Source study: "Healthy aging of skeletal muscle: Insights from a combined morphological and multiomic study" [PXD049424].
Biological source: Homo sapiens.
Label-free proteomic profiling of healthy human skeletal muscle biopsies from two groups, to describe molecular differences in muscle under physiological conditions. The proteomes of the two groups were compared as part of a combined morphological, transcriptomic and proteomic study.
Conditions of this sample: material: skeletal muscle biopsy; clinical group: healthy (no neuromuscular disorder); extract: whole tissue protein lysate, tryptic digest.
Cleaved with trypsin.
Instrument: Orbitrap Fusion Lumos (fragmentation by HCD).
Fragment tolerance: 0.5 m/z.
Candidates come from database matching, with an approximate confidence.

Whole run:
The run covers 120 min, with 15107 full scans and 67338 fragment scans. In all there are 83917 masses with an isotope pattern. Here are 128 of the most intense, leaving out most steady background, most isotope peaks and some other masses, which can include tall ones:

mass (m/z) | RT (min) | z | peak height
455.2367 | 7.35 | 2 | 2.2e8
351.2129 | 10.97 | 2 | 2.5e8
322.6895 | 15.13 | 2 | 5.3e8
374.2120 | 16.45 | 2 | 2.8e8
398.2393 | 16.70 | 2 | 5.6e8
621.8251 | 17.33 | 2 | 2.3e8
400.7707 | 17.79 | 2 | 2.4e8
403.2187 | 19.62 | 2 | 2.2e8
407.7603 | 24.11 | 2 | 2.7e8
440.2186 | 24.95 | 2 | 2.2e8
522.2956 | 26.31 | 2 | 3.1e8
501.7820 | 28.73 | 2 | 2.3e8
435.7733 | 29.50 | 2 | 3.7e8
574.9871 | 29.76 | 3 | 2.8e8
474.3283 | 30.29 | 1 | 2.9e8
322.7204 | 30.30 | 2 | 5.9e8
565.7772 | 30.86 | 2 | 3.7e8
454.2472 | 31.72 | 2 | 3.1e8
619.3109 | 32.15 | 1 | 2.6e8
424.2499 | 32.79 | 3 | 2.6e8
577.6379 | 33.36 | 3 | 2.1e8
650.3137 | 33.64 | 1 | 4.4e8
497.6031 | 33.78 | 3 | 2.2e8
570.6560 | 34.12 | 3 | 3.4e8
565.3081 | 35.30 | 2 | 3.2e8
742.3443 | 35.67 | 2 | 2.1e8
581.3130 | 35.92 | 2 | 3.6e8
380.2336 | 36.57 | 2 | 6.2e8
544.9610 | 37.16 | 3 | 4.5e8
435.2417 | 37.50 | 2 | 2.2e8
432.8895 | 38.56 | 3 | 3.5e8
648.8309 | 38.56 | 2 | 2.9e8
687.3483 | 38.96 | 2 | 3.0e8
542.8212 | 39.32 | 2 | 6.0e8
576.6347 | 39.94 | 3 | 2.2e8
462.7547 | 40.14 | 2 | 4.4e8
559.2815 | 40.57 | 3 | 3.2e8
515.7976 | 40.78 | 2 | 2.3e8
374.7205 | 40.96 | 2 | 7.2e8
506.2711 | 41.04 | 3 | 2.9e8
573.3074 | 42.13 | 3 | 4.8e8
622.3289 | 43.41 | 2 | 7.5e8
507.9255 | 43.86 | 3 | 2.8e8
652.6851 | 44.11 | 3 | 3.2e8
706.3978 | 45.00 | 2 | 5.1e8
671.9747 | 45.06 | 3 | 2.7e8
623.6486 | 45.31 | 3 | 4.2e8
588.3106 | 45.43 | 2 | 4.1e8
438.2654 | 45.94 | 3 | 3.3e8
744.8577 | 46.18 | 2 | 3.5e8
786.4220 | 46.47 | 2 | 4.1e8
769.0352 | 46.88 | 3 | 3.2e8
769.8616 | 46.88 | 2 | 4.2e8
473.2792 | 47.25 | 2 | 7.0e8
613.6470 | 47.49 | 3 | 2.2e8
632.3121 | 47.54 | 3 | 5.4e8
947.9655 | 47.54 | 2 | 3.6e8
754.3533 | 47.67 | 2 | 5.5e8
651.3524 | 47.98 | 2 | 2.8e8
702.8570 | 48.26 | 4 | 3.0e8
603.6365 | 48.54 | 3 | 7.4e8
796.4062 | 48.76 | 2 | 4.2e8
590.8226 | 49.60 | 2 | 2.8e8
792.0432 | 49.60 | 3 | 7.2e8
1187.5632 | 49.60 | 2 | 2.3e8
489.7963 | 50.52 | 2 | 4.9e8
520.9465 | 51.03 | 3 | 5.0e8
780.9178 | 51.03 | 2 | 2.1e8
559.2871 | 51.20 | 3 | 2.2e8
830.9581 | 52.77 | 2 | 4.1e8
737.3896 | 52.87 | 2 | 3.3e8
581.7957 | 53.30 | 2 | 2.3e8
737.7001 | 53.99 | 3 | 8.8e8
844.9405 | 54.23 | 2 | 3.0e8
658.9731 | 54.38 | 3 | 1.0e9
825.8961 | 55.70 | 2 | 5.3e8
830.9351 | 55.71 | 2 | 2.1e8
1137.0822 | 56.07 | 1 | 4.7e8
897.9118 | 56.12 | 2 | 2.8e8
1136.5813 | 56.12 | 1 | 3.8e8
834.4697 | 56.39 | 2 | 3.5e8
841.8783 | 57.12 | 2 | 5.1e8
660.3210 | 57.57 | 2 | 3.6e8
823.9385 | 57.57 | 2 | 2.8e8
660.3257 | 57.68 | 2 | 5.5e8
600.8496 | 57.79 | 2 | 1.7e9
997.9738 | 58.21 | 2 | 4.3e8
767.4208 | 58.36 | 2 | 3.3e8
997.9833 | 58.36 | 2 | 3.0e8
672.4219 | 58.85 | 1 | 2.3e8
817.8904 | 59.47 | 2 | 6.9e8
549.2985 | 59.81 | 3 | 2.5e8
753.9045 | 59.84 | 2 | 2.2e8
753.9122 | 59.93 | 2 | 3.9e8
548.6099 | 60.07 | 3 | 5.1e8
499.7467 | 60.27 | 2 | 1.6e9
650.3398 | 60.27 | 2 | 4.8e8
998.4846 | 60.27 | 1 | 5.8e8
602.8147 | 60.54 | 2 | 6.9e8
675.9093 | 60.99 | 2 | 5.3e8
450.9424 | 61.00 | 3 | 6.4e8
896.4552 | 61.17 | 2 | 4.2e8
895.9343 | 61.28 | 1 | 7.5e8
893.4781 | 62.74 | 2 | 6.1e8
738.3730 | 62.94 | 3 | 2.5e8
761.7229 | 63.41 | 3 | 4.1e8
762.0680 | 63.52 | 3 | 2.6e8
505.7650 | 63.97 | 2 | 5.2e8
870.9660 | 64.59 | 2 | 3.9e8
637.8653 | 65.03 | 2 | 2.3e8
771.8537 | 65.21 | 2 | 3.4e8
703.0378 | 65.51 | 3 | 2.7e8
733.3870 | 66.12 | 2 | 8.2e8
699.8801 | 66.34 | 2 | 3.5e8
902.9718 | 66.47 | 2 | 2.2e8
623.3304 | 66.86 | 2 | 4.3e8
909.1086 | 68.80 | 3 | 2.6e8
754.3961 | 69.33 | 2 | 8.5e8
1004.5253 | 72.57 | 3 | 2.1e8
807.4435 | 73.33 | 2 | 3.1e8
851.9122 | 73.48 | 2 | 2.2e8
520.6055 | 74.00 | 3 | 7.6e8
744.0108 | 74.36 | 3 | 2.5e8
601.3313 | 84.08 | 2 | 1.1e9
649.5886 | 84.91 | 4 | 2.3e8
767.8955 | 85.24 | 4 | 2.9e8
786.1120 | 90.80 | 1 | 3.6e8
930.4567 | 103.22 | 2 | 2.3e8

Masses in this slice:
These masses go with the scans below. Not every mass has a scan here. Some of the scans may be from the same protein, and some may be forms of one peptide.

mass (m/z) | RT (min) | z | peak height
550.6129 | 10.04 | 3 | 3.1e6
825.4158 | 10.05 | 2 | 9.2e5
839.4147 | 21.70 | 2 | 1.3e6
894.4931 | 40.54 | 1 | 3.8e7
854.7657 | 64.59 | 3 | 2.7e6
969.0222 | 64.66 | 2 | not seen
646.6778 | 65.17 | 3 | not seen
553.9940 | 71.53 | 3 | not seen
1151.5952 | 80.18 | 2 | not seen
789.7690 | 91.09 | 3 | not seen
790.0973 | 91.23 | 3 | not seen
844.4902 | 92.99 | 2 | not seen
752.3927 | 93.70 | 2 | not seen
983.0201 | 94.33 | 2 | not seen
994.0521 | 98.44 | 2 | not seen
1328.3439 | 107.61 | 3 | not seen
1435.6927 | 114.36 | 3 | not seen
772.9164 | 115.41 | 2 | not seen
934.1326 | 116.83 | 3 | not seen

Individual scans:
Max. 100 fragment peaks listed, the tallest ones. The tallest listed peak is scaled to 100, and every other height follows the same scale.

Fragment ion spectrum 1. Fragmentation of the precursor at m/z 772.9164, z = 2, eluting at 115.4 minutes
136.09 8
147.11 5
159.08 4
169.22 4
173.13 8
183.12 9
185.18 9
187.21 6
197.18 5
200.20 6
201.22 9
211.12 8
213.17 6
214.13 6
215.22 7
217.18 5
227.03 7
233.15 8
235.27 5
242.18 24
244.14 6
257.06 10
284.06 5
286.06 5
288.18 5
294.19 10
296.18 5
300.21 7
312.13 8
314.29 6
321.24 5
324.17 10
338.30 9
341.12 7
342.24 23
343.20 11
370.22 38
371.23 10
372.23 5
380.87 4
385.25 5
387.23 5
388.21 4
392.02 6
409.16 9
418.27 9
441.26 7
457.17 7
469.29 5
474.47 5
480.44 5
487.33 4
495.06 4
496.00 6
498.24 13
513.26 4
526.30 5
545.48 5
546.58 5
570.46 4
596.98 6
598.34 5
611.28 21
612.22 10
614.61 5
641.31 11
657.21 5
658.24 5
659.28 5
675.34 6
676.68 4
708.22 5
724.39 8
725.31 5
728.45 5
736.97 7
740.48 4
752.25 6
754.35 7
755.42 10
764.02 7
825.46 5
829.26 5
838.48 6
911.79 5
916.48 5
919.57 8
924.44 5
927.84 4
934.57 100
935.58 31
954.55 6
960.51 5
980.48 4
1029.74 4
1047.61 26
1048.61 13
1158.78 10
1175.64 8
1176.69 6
Possible identities:
1) [Formyl]-LDIQLPIISDDFK [highly likely, 90%]
Peaks accounted for: 147.11 y1 | 257.06 b2 | 294.19 y2 | 342.24 a3 | 370.22 b3 | 371.23 b3 isotope | 409.16 y3 | 498.24 b4 | 611.28 y5 or b5 | 724.39 y6 | 725.31 y6 isotope | 934.57 y8 or b8 | 1047.61 y9 | 1048.61 y9 isotope | 1175.64 y10 | 1176.69 y10 isotope

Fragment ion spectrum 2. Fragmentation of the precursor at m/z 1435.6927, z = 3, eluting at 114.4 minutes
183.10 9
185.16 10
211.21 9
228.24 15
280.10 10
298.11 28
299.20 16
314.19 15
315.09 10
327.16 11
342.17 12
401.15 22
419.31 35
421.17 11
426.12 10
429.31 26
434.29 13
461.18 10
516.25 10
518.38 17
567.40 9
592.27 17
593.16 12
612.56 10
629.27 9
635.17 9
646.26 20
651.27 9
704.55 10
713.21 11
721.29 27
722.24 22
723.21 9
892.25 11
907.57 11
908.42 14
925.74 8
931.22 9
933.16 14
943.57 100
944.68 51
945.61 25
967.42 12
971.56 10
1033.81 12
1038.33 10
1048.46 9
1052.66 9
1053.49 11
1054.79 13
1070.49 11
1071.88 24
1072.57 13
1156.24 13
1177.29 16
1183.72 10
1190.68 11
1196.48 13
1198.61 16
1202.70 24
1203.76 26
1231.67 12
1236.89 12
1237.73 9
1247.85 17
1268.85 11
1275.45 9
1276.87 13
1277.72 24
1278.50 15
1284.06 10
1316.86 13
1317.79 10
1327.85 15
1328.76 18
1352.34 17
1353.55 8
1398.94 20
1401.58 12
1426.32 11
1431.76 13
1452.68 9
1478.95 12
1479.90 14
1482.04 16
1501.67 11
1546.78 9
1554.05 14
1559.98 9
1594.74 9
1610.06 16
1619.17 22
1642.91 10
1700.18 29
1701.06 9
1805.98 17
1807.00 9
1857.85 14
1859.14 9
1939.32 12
Possible identities:
1) SPLMYEWYQEYYVGAAHGLAGIYYYLMQ[Deamidated]PSLQVSQGK [highly likely, 85%]
2) SPLMYEWYQEYYVGAAHGLAGIYYYLMQPSLQVSQGK isolated at M+1 [less likely, 5%]
Peaks accounted for, taking the likeliest candidate: 185.16 b2 | 298.11 b3 | 314.19 y3-H2O | 419.31 y4 | 429.31 b4 | 518.38 y5 | 592.27 b5 | 646.26 y6 | 721.29 b6 | 907.57 b7 | 943.57 y9 | 944.68 y9 isotope | 1070.49 b8 | 1072.57 y10 | 1198.61 b9 | 1203.76 y11 | 1316.86 y12 | 1317.79 y12 isotope | 1479.90 y13 | 1642.91 y14 | 1700.18 y30++ | 1805.98 y15 | 1807.00 y15 isotope | 1857.85 y32++ | 1939.32 y33++

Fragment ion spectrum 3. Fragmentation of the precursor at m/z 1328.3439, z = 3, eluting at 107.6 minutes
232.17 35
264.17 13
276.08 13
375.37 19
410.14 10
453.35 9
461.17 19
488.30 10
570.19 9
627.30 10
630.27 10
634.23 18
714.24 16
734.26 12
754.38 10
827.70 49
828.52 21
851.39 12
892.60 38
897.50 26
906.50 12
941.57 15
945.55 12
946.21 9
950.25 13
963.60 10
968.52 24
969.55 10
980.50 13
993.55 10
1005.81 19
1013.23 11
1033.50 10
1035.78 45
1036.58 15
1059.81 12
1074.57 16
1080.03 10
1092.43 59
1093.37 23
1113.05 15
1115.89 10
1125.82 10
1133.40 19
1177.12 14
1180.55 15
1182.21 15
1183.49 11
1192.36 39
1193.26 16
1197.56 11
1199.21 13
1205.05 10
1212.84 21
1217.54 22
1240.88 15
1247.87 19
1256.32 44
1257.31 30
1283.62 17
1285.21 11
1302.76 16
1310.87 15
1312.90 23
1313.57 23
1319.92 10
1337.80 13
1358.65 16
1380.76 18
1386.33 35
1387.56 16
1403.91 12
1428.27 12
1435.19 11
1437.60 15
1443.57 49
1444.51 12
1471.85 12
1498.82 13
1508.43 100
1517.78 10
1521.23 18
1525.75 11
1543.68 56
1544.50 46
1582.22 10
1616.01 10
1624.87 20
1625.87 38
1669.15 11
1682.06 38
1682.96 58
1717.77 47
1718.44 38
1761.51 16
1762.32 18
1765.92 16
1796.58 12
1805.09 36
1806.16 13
Possible identities:
1) VFQSSANYAENFIQSIISTVEPAQ[Deamidated]RQEATLVVGGDGR [about even, 40%]
2) VFQSSANYAEN[Deamidated]FIQSIISTVEPAQRQEATLVVGGDGR [less likely, 20%]
3) VFQSSANYAENFIQSIISTVEPAQRQ[Deamidated]EATLVVGGDGR [less likely, 10%]
4) VFQSSANYAENFIQ[Deamidated]SIISTVEPAQRQEATLVVGGDGR [less likely, 5%]
Peaks accounted for, taking the likeliest candidate: 232.17 y2 | 375.37 b3 | 461.17 y5 | 734.26 b7 | 754.38 y8-H2O | 892.60 y17++ | 897.50 b8 | 968.52 b9 | 969.55 b9 isotope | 1035.78 y20++ | 1092.43 y21++ | 1192.36 y23++ | 1313.57 y25++ or b24++ | 1358.65 b12 | 1443.57 y27++ | 1471.85 b13 | 1508.43 y28++ | 1543.68 y29++ | 1682.06 y31++ | 1717.77 y32++ | 1761.51 y33++ | 1765.92 y17-H2O | 1805.09 y34++

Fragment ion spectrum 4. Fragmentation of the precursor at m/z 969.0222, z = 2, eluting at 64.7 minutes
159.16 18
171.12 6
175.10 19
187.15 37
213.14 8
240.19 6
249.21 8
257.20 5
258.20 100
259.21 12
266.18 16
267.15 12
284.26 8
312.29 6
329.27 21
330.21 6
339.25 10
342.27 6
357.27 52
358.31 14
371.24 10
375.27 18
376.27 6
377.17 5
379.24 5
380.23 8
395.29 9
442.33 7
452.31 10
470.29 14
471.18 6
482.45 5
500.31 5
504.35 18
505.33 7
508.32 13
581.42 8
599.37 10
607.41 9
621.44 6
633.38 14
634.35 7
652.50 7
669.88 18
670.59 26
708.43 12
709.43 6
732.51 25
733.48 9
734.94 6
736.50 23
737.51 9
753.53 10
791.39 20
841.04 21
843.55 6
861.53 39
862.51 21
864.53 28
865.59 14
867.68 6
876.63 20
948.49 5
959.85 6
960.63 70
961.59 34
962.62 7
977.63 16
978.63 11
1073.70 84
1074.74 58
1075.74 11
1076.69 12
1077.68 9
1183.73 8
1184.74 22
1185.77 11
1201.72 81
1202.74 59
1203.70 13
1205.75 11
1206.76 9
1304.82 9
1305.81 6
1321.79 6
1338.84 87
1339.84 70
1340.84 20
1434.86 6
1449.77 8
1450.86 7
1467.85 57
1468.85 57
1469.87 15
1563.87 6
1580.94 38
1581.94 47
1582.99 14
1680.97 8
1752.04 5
Possible identities:
1) SVAVLEHQLVEVEETVR [almost certain, 99%]
Peaks accounted for: 159.16 a2 | 175.10 y1 | 187.15 b2 | 240.19 b3-H2O | 257.20 y2-NH3 | 258.20 b3 | 329.27 a4 | 339.25 b4-H2O | 357.27 b4 | 375.27 y3 | 376.27 y3 isotope | 442.33 a5 | 452.31 b5-H2O | 470.29 b5 | 471.18 b5 isotope | 504.35 y4 | 505.33 y4 isotope | 581.42 b6-H2O | 599.37 b6 | 633.38 y5 | 634.35 y5 isotope | 669.88 y11++ | 708.43 a7 or b13-H2O++ | 732.51 y6 | 733.48 y6 isotope | 736.50 b7 | 737.51 b7 isotope | 843.55 y7-H2O | 861.53 y7 | 862.51 y7 isotope | 864.53 b8 | 865.59 b8 isotope | 960.63 y8 | 961.59 y8 isotope | 977.63 b9 | 978.63 b9 isotope | 1073.70 y9 | 1074.74 y9 isotope | 1076.69 b10 | 1077.68 b10 isotope | 1183.73 y10-H2O | 1184.74 y10-NH3 | 1185.77 y10-NH3 isotope | 1201.72 y10 | 1202.74 y10 isotope | 1205.75 b11 | 1206.76 b11 isotope | 1304.82 b12 | 1305.81 b12 isotope | 1321.79 y11-NH3 | 1338.84 y11 | 1339.84 y11 isotope | 1449.77 y12-H2O | 1467.85 y12 | 1468.85 y12 isotope | 1563.87 y13-NH3 | 1580.94 y13

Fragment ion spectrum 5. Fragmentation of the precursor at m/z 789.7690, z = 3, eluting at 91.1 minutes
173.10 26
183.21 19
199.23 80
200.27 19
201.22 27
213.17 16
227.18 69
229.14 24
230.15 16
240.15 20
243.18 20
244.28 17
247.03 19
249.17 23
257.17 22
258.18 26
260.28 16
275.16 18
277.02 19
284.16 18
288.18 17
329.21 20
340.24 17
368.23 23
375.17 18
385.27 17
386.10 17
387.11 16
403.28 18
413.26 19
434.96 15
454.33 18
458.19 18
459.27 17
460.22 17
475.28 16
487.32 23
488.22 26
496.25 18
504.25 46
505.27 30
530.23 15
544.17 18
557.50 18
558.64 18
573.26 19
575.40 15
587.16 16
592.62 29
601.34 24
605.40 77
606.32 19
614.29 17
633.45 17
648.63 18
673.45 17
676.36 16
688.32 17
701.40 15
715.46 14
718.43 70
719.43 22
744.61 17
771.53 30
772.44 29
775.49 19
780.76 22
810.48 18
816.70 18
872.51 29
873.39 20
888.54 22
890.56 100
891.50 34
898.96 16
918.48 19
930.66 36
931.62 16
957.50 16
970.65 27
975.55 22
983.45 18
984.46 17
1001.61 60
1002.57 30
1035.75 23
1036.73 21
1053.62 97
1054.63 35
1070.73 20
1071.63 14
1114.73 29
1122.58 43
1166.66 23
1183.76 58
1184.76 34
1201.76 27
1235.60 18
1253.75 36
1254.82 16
Possible identities:
1) IILGGFSQGGALSLYTALTTQQK [almost certain, 99%]
Peaks accounted for: 199.23 a2 | 227.18 b2 | 258.18 y2-NH3 | 275.16 y2 | 340.24 b3 | 385.27 y3-H2O | 403.28 y3 | 454.33 b5 | 487.32 y4-NH3 | 504.25 y4 | 601.34 b6 or b13++ | 605.40 y5 | 606.32 y5 isotope | 701.40 y6-NH3 | 718.43 y6 | 771.53 y7-H2O | 872.51 y8-H2O | 873.39 y8-H2O isotope | 890.56 y8 | 891.50 y8 isotope | 930.66 b10 | 931.62 b10 isotope | 957.50 y18++ | 1001.61 b11 | 1002.57 b11 isotope | 1053.62 y9 | 1054.63 y9 isotope | 1114.73 b12 | 1166.66 y10 | 1201.76 b13 | 1253.75 y11 | 1254.82 y11 isotope

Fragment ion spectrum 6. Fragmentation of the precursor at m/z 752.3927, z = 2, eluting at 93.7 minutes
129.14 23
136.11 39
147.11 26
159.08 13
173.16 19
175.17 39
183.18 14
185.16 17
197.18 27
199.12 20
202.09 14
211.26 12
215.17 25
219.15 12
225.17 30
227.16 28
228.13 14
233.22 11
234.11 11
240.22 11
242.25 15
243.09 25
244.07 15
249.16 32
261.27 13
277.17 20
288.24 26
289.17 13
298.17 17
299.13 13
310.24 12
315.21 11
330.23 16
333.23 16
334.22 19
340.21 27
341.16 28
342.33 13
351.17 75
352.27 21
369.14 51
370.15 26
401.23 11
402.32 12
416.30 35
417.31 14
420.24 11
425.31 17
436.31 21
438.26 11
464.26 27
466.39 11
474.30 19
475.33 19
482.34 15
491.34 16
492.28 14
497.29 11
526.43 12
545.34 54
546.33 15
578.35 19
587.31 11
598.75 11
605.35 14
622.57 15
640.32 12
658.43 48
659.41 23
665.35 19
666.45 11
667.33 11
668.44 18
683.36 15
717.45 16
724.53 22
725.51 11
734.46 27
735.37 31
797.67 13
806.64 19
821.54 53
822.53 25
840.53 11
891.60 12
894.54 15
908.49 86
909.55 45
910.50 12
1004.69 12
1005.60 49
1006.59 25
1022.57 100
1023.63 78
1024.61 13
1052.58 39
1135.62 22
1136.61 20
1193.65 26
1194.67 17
Possible identities:
1) ELGS[Dehydrated]LNSYLEQLR [about even, 60%]
2) E[Dehydrated]LGSLNSYLEQLR [less likely, 25%]
Peaks accounted for, taking the likeliest candidate: 136.11 Y immonium | 175.17 y1 | 215.17 a2 | 225.17 b2-H2O | 243.09 b2 | 288.24 y2 | 351.17 b4-H2O | 352.27 b4-H2O isotope | 369.14 b4 | 416.30 y3 | 417.31 y3 isotope | 464.26 b5-H2O | 482.34 b5 | 545.34 y4 | 546.33 y4 isotope | 578.35 b6-H2O | 658.43 y5 | 659.41 y5 isotope | 665.35 b7-H2O | 683.36 b7 | 821.54 y6 | 822.53 y6 isotope | 908.49 y7 | 909.55 y7 isotope | 1022.57 y8 | 1023.63 y8 isotope | 1135.62 y9

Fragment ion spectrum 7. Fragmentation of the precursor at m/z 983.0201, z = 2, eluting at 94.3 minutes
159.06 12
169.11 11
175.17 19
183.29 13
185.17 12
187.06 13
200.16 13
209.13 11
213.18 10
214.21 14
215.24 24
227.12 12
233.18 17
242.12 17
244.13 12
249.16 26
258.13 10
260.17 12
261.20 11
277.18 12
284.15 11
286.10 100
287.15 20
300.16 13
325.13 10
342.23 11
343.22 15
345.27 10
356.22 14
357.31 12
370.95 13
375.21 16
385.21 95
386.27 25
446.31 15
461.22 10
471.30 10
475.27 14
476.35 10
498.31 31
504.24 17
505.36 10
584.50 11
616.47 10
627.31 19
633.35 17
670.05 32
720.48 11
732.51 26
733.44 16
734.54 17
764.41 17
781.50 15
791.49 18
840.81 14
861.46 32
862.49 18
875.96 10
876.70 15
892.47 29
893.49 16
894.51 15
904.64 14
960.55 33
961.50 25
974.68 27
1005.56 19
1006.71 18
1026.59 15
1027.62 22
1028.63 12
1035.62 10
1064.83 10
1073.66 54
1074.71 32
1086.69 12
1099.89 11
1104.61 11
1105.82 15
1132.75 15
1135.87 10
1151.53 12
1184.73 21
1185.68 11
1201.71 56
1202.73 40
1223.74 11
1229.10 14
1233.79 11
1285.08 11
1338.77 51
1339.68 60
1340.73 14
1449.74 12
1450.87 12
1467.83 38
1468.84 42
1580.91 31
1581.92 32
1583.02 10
Against scan 4, the neutral mass is about 28.00 Da heavier. The peaks in common include scan 4's y7, y8, y9, y10, y11, y11++, y12 and y13. Shifted by that mass: scan 4's b2 to 215.24, b3 to 286.10, b4 to 385.21, b5 to 498.31, b6 to 627.31.
Possible identities:
1) [Formyl]-SVAVLEHQLVEVEETVR [highly likely, 85%]
Peaks accounted for: 175.17 y1 | 215.24 b2 | 258.13 a3 | 286.10 b3 | 375.21 y3 | 385.21 b4 | 386.27 b4 isotope | 498.31 b5 | 504.24 y4 | 627.31 b6 | 633.35 y5 | 670.05 y11++ | 732.51 y6 | 733.44 y6 isotope | 734.54 y12++ | 764.41 b7 | 861.46 y7 | 862.49 y7 isotope | 892.47 b8 | 893.49 b8 isotope | 960.55 y8 | 961.50 y8 isotope | 1005.56 b9 | 1073.66 y9 | 1074.71 y9 isotope | 1086.69 b10-H2O | 1104.61 b10 | 1184.73 y10-NH3 | 1185.68 y10-NH3 isotope | 1201.71 y10 | 1202.73 y10 isotope | 1233.79 b11 | 1338.77 y11 | 1467.83 y12 | 1468.84 y12 isotope | 1580.91 y13 | 1581.92 y13 isotope

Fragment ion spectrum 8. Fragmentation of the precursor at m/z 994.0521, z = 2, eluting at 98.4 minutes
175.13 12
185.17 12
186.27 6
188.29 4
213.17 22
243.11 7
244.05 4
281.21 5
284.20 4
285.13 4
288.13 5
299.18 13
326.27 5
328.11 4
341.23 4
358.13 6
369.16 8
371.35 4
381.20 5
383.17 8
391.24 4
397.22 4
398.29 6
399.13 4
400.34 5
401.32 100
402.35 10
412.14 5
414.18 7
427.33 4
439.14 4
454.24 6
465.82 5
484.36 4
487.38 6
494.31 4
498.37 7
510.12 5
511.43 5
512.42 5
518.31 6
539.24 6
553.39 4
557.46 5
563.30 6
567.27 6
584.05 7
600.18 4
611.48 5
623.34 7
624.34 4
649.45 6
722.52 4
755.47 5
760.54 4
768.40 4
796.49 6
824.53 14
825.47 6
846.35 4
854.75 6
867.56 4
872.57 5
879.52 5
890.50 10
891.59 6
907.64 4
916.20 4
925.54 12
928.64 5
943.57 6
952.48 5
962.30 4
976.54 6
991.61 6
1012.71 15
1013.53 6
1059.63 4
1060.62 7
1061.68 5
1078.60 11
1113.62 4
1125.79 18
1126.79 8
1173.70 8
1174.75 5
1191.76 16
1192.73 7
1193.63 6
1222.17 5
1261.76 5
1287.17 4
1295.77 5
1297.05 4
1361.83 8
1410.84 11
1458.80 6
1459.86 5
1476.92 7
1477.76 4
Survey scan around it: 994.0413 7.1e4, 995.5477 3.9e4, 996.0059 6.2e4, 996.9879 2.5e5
Possible identities:
1) VLIANN[Deamidated]GIAAVKC[Carbamidomethyl]MRSIR [more likely than not, 65%]
2) VLIAN[Deamidated]NGIAAVKC[Carbamidomethyl]MRSIR [less likely, 20%]
Peaks accounted for, taking the likeliest candidate: 175.13 y1 | 185.17 a2 | 213.17 b2 | 288.13 y2 | 326.27 b3 | 397.22 b4 | 494.31 b5-NH3 | 511.43 b5 | 796.49 b8 | 867.56 b9 | 1173.70 y10-H2O | 1191.76 y10 | 1192.73 y10 isotope | 1361.83 y12 | 1458.80 y13-H2O | 1476.92 y13 | 1477.76 y13 isotope

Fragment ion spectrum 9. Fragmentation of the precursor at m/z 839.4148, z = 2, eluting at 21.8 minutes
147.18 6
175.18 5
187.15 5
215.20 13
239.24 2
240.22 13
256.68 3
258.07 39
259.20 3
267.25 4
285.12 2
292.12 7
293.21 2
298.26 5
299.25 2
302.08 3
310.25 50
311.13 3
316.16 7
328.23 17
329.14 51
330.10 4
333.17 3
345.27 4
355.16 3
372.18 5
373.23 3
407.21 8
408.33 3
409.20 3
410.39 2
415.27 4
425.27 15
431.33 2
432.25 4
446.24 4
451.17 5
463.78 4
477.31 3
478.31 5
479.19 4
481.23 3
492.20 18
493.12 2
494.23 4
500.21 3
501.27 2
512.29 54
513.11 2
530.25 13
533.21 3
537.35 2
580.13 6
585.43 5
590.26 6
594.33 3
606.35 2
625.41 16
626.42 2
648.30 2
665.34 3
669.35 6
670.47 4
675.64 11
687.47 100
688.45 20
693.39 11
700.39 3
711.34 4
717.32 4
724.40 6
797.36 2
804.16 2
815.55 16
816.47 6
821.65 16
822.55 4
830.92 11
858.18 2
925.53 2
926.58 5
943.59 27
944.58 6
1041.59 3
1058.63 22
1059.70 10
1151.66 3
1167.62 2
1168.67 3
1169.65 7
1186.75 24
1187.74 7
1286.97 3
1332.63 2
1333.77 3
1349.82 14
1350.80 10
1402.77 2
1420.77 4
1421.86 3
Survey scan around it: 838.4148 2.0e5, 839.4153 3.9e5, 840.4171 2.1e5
Possible identities:
1) [Formyl]-TQAYQDQKPGTSGLR [highly likely, 90%]
Peaks accounted for: 175.18 y1 | 240.22 b2-H2O | 258.07 b2 | 328.23 y3-NH3 | 329.14 b3 | 345.27 y3 | 415.27 y4-NH3 | 432.25 y4 | 492.20 b4 | 493.12 b4 isotope | 530.25 y10++ | 590.26 y6 | 669.35 y7-H2O | 675.64 y12++ | 687.47 y7 | 688.45 y7 isotope | 717.32 b6-H2O | 815.55 y8 | 816.47 y8 isotope | 925.53 y9-H2O | 926.58 y9-NH3 | 943.59 y9 | 944.58 y9 isotope | 1041.59 y10-NH3 | 1058.63 y10 | 1059.70 y10 isotope | 1168.67 y11-H2O | 1169.65 y11-NH3 | 1186.75 y11 | 1187.74 y11 isotope | 1332.63 y12-NH3 | 1333.77 b12 | 1349.82 y12 | 1350.80 y12 isotope | 1402.77 y13-H2O | 1420.77 y13 | 1421.86 y13 isotope

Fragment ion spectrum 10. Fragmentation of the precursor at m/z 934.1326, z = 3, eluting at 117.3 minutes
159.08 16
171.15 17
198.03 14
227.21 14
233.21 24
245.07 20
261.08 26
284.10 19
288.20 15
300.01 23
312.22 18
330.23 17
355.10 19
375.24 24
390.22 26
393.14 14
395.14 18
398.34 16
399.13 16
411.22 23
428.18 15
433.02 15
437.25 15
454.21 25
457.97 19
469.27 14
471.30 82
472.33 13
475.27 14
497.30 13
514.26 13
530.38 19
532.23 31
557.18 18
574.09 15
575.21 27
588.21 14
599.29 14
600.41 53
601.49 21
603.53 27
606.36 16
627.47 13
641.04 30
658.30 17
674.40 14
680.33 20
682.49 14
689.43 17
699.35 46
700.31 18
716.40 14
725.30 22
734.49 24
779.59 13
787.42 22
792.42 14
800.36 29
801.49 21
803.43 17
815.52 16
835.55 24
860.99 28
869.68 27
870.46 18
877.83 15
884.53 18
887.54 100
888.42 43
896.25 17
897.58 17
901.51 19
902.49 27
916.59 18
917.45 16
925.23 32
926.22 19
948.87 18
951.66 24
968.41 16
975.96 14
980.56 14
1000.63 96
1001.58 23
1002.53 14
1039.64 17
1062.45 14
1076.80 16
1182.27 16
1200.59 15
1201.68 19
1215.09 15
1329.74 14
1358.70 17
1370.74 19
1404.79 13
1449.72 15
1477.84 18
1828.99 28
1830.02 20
Possible identities:
1) VFQSSANYAENFIQ[Deamidated]SIISTVEPAQR [more likely than not, 80%]
2) VFQSSANYAENFIQSIISTVEPAQR isolated at M+1 [less likely, 10%]
Peaks accounted for, taking the likeliest candidate: 375.24 b3 | 471.30 y4 | 472.33 y4 isotope | 532.23 b5-NH3 | 600.41 y5 | 601.49 y5 isotope | 699.35 y6 | 700.31 y6 isotope | 716.40 b7-H2O | 734.49 b7 | 800.36 y7 | 835.55 b15-H2O++ | 887.54 y8 | 888.42 y8 isotope | 897.58 b8 | 968.41 b9 | 1000.63 y9 | 1001.58 y9 isotope | 1200.59 y11 | 1329.74 y12 | 1358.70 b12

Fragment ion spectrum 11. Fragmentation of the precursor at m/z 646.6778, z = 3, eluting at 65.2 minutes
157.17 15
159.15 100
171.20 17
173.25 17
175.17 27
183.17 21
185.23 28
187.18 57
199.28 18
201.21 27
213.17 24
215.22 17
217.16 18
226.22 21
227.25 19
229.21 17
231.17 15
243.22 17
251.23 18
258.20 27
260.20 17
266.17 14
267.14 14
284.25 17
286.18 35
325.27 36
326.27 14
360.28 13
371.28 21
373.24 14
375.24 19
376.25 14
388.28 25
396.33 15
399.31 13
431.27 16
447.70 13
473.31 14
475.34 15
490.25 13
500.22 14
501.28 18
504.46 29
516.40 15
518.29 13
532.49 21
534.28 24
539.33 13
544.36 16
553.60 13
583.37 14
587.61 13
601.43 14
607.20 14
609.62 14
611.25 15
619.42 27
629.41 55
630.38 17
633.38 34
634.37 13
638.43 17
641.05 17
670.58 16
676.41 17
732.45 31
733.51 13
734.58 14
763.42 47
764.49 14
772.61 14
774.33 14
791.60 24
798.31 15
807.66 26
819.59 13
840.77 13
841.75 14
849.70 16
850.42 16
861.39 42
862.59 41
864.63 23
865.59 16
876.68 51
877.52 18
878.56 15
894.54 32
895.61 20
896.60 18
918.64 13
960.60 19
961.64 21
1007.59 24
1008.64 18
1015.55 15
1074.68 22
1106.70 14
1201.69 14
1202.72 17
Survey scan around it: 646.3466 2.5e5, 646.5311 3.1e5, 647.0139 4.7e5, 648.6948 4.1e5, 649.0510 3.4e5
Relative to scan 4, the neutral mass is about 0.98 Da heavier. The peaks in common include scan 4's b3, y1, y3, y4, y5, y6, y7 and y8.
Possible identities:
1) SVAVLEHQ[Deamidated]LVEVEETVR [highly likely, 85%]
Peaks accounted for: 157.17 y1-H2O | 159.15 a2 | 175.17 y1 | 187.18 b2 | 258.20 b3 | 375.24 y3 | 504.46 y4 | 539.33 b10++ | 633.38 y5 | 634.37 y5 isotope | 670.58 y11++ | 732.45 y6 | 733.51 y6 isotope | 791.60 y13++ | 861.39 y7 | 876.68 y15++ | 960.60 y8 | 1202.72 y10

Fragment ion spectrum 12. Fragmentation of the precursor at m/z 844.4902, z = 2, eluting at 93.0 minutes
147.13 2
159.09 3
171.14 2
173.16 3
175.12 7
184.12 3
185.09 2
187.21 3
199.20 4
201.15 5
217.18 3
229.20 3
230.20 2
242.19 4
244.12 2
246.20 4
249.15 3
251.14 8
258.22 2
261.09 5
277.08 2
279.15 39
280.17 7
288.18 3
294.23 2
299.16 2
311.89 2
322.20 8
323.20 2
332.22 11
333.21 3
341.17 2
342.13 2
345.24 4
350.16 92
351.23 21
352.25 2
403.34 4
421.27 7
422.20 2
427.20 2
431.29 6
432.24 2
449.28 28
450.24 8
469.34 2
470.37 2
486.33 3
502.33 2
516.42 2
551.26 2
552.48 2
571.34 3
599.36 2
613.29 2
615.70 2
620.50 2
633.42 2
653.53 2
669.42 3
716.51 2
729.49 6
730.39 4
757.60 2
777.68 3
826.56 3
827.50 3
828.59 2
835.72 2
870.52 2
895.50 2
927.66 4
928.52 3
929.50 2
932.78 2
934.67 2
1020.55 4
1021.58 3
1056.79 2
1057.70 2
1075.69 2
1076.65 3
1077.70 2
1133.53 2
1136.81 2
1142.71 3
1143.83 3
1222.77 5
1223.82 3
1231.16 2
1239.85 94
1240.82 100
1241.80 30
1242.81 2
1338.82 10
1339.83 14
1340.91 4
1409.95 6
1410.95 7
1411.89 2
Possible identities:
1) [Formyl]-LHAVPSQGLWLLGLR [highly likely, 85%]
Peaks accounted for: 159.09 W immonium | 175.12 y1 | 251.14 a2 | 261.09 b2-H2O | 279.15 b2 | 288.18 y2 | 322.20 a3 | 332.22 b3-H2O | 345.24 y3 | 350.16 b3 | 351.23 b3 isotope | 421.27 a4 | 431.29 b4-H2O | 449.28 b4 | 450.24 b4 isotope | 571.34 y5 | 620.50 y11++ | 633.42 b6 | 927.66 y8 | 1142.71 y10 | 1143.83 y10 isotope | 1222.77 y11-NH3 | 1223.82 y11-NH3 isotope | 1239.85 y11 | 1338.82 y12 | 1409.95 y13

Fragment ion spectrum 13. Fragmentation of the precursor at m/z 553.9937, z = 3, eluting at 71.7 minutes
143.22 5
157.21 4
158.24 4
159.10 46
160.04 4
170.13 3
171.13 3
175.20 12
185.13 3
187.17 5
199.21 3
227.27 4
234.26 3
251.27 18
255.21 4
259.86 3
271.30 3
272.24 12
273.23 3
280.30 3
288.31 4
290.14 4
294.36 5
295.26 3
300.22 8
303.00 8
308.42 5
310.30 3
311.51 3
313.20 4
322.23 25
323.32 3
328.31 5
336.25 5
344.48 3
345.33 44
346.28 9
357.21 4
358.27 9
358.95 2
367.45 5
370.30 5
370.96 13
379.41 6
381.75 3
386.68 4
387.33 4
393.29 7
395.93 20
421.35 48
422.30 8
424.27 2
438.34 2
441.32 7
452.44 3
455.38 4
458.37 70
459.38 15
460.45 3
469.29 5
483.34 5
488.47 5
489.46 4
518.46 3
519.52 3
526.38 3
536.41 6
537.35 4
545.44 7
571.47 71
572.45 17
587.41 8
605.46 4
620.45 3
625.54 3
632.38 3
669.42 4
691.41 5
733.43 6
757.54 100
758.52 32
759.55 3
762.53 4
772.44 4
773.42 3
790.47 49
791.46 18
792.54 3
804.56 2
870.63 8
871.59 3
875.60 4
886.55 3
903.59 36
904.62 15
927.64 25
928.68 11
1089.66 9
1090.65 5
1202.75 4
Against scan 12, the neutral mass is about 28.01 Da lighter. Shared peaks include scan 12's y1, y2, y3, y5, y8 and y11++. Moved by the same mass: that scan's b2 to 251.27, b3 to 322.23, b4 to 421.35, b6 to 605.46.
Possible identities:
1) LHAVPSQGLWLLGLR [almost certain, 99%]
Peaks accounted for: 157.21 y1-H2O | 159.10 W immonium | 175.20 y1 | 251.27 b2 | 271.30 y2-NH3 | 288.31 y2 | 322.23 b3 | 328.31 y3-NH3 | 345.33 y3 | 358.27 b7-H2O++ | 395.93 b8++ | 421.35 b4 | 422.30 b4 isotope | 441.32 y4-NH3 | 458.37 y4 | 459.38 y4 isotope | 518.46 b5 | 545.44 b10++ | 571.47 y5 | 572.45 y5 isotope | 587.41 b6-H2O | 605.46 b6 | 620.45 y11++ | 733.43 b7 | 757.54 y6 | 758.52 y6 isotope | 772.44 b8-H2O | 790.47 b8 | 791.46 b8 isotope | 870.63 y7 | 871.59 y7 isotope | 903.59 b9 | 904.62 b9 isotope | 927.64 y8 | 928.68 y8 isotope | 1089.66 b10 | 1090.65 b10 isotope | 1202.75 b11

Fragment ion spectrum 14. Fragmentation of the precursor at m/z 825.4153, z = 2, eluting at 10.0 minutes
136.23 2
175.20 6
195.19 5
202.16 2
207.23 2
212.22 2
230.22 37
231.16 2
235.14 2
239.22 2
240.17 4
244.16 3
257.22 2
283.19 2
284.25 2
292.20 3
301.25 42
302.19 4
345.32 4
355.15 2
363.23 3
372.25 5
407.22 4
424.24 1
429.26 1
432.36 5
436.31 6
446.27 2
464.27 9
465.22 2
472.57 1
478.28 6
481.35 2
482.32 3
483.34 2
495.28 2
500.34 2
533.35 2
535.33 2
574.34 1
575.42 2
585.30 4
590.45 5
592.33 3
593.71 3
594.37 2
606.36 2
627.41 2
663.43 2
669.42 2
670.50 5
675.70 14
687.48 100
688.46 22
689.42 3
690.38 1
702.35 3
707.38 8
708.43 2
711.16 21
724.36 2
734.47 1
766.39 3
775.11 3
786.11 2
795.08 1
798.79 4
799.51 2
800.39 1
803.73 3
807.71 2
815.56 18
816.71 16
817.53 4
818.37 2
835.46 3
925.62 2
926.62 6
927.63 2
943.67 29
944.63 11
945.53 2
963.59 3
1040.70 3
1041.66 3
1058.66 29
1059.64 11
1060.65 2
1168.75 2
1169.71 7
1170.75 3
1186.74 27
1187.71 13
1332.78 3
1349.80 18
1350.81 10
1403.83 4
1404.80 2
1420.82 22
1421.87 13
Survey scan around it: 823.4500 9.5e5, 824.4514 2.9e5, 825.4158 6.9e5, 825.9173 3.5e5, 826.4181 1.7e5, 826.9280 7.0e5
Compared with scan 9, the neutral mass is about 28.00 Da lighter. The peaks in common include that scan's y7, y8, y9, y10, y11, y12, y12++ and y13. Shifted by that mass: that scan's b2 to 230.22, b3 to 301.25, b4 to 464.27.
Possible identities:
1) TQAYQDQKPGTSGLR [almost certain, 99%]
Peaks accounted for: 175.20 y1 | 202.16 a2 | 212.22 b2-H2O | 230.22 b2 | 283.19 b3-H2O | 284.25 b3-NH3 | 301.25 b3 | 345.32 y3 | 432.36 y4 | 436.31 a4 | 446.27 b4-H2O | 464.27 b4 | 465.22 b4 isotope | 533.35 y5 | 574.34 b5-H2O | 590.45 y6 | 592.33 b5 | 669.42 y7-H2O | 670.50 y7-NH3 | 675.70 y12++ | 687.48 y7 | 688.46 y7 isotope | 707.38 b6 | 708.43 b6 isotope | 711.16 y13++ | 775.11 y14++ | 815.56 y8 | 835.46 b7 | 925.62 y9-H2O | 926.62 y9-NH3 | 927.63 y9-NH3 isotope | 943.67 y9 | 944.63 y9 isotope | 963.59 b8 | 1040.70 y10-H2O | 1041.66 y10-NH3 | 1058.66 y10 | 1059.64 y10 isotope | 1168.75 y11-H2O | 1169.71 y11-NH3 | 1170.75 y11-NH3 isotope | 1186.74 y11 | 1187.71 y11 isotope | 1332.78 y12-NH3 | 1349.80 y12 | 1350.81 y12 isotope | 1403.83 y13-NH3 | 1404.80 y13-NH3 isotope | 1420.82 y13 | 1421.87 y13 isotope

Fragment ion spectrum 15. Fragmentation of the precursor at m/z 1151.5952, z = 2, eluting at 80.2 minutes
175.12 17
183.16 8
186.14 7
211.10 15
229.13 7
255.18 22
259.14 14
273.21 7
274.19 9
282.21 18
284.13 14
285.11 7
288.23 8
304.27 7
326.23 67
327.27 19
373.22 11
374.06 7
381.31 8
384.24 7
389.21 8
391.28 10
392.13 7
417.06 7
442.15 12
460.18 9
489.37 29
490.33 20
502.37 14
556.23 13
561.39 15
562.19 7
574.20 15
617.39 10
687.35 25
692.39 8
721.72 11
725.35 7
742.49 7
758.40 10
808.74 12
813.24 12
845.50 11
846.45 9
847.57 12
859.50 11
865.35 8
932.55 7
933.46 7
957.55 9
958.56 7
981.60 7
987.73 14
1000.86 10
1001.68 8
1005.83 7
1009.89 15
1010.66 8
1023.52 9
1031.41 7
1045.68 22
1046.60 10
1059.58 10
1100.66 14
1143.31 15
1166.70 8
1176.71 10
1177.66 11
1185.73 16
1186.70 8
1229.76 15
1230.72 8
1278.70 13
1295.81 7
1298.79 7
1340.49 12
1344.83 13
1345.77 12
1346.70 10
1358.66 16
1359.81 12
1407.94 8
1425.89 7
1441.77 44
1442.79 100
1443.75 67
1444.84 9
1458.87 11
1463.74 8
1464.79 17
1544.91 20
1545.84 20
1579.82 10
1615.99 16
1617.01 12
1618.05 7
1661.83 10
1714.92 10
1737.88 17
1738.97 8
Possible identities:
1) [Formyl]-MVNSNLASVEELKEIDVEVR [highly likely, 90%]
Peaks accounted for: 175.12 y1 | 259.14 b2 | 274.19 y2 | 373.22 b3 | 442.15 b4-H2O | 460.18 b4 | 502.37 y4 | 556.23 b5-H2O | 574.20 b5 | 617.39 y5 | 687.35 b6 | 758.40 b7 | 808.74 y14++ | 845.50 b8 | 859.50 y7 | 865.35 y15++ | 987.73 y8 | 1100.66 y9 | 1229.76 y10 | 1230.72 y10 isotope | 1298.79 b12-NH3 | 1358.66 y11 | 1359.81 y11 isotope | 1425.89 b13-H2O | 1544.91 y13 | 1545.84 y13 isotope | 1615.99 y14 | 1617.01 y14 isotope

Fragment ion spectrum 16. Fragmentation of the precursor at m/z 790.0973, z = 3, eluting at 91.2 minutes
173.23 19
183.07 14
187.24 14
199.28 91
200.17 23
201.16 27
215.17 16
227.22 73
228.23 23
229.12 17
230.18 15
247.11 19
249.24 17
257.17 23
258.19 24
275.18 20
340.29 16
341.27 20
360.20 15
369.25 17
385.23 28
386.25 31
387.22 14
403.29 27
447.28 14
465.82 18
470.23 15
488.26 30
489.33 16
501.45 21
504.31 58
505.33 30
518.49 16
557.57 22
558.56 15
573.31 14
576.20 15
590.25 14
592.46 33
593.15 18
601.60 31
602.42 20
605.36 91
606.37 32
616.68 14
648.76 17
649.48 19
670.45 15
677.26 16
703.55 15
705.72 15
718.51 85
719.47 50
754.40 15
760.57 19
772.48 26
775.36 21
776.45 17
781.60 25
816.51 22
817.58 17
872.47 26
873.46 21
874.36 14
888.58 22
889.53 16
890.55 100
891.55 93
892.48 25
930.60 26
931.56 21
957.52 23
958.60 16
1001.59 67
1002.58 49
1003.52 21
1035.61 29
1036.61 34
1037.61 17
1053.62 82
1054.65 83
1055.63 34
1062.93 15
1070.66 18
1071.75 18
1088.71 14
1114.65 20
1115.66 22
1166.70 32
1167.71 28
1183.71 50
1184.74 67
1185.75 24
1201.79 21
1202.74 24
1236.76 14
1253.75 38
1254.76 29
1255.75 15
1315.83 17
Possible identities:
1) IILGGFSQGGALSLYTALTTQQK isolated at M+1 [about even, 55%]
2) IILGGFSQ[Deamidated]GGALSLYTALTTQQK [less likely, 30%]
Peaks accounted for, taking the likeliest candidate: 199.28 a2 | 227.22 b2 | 257.17 y2-H2O | 258.19 y2-NH3 | 275.18 y2 | 340.29 b3 | 385.23 y3-H2O | 386.25 y3-NH3 | 403.29 y3 | 501.45 b11++ | 504.31 y4 | 592.46 b13-H2O++ | 601.60 b13++ | 605.36 y5 | 606.37 y5 isotope | 670.45 b7-H2O | 718.51 y6 | 772.48 y7-NH3 | 816.51 b8 | 890.55 y8 | 930.60 b10 | 957.52 y18++ | 1001.59 b11 | 1002.58 b11 isotope | 1035.61 y9-H2O | 1036.61 y9-NH3 | 1037.61 y9-NH3 isotope | 1053.62 y9 | 1114.65 b12 | 1166.70 y10 | 1167.71 y10 isotope | 1183.71 b13-H2O | 1201.79 b13 | 1253.75 y11 | 1254.76 y11 isotope

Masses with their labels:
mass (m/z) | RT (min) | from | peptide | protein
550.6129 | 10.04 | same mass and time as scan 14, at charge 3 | TQAYQDQKPGTSGLR | PGM1
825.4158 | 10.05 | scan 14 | TQAYQDQKPGTSGLR | PGM1
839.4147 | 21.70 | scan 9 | [Formyl]-TQAYQDQKPGTSGLR | PGM1
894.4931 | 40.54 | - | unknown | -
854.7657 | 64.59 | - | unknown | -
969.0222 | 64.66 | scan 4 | SVAVLEHQLVEVEETVR | TRIM72
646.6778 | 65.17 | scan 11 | SVAVLEHQ[Deamidated]LVEVEETVR | TRIM72
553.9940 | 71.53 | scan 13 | LHAVPSQGLWLLGLR | TRIM72
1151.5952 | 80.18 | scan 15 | [Formyl]-MVNSNLASVEELKEIDVEVR | PDHA1
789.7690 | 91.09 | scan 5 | IILGGFSQGGALSLYTALTTQQK | LYPLA1
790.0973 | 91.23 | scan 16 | IILGGFSQGGALSLYTALTTQQK isolated at M+1 (uncertain) | LYPLA1
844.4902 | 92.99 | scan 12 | [Formyl]-LHAVPSQGLWLLGLR | TRIM72
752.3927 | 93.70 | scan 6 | ELGS[Dehydrated]LNSYLEQLR (site uncertain) | TRIM72
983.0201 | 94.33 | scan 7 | [Formyl]-SVAVLEHQLVEVEETVR | TRIM72
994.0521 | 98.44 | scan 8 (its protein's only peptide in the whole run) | VLIANN[Deamidated]GIAAVKC[Carbamidomethyl]MRSIR (site uncertain) | ACACA (or a close relative) (rests on one peptide)
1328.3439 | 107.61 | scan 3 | VFQSSANYAENFIQSIISTVEPAQ[Deamidated]RQEATLVVGGDGR (site uncertain) | PGM1
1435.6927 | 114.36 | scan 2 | SPLMYEWYQEYYVGAAHGLAGIYYYLMQ[Deamidated]PSLQVSQGK | LANCL1
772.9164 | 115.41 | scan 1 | [Formyl]-LDIQLPIISDDFK | TRIM72
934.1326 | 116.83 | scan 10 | VFQSSANYAENFIQ[Deamidated]SIISTVEPAQR (modification uncertain) | PGM1

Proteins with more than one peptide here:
- Scans 1, 4, 6, 7, 11, 12 and 13: 4 peptides of Tripartite motif-containing protein 72 (TRIM72, Q6ZMU5). These scans cover residues 150-166, 208-220, 261-273 and 372-386 of its 477 residues.
- Scans 3, 9, 10 and 14: 3 peptides of Phosphoglucomutase-1 (PGM1, P36871). These scans cover residues 9-23 and 28-64 of its 562 residues.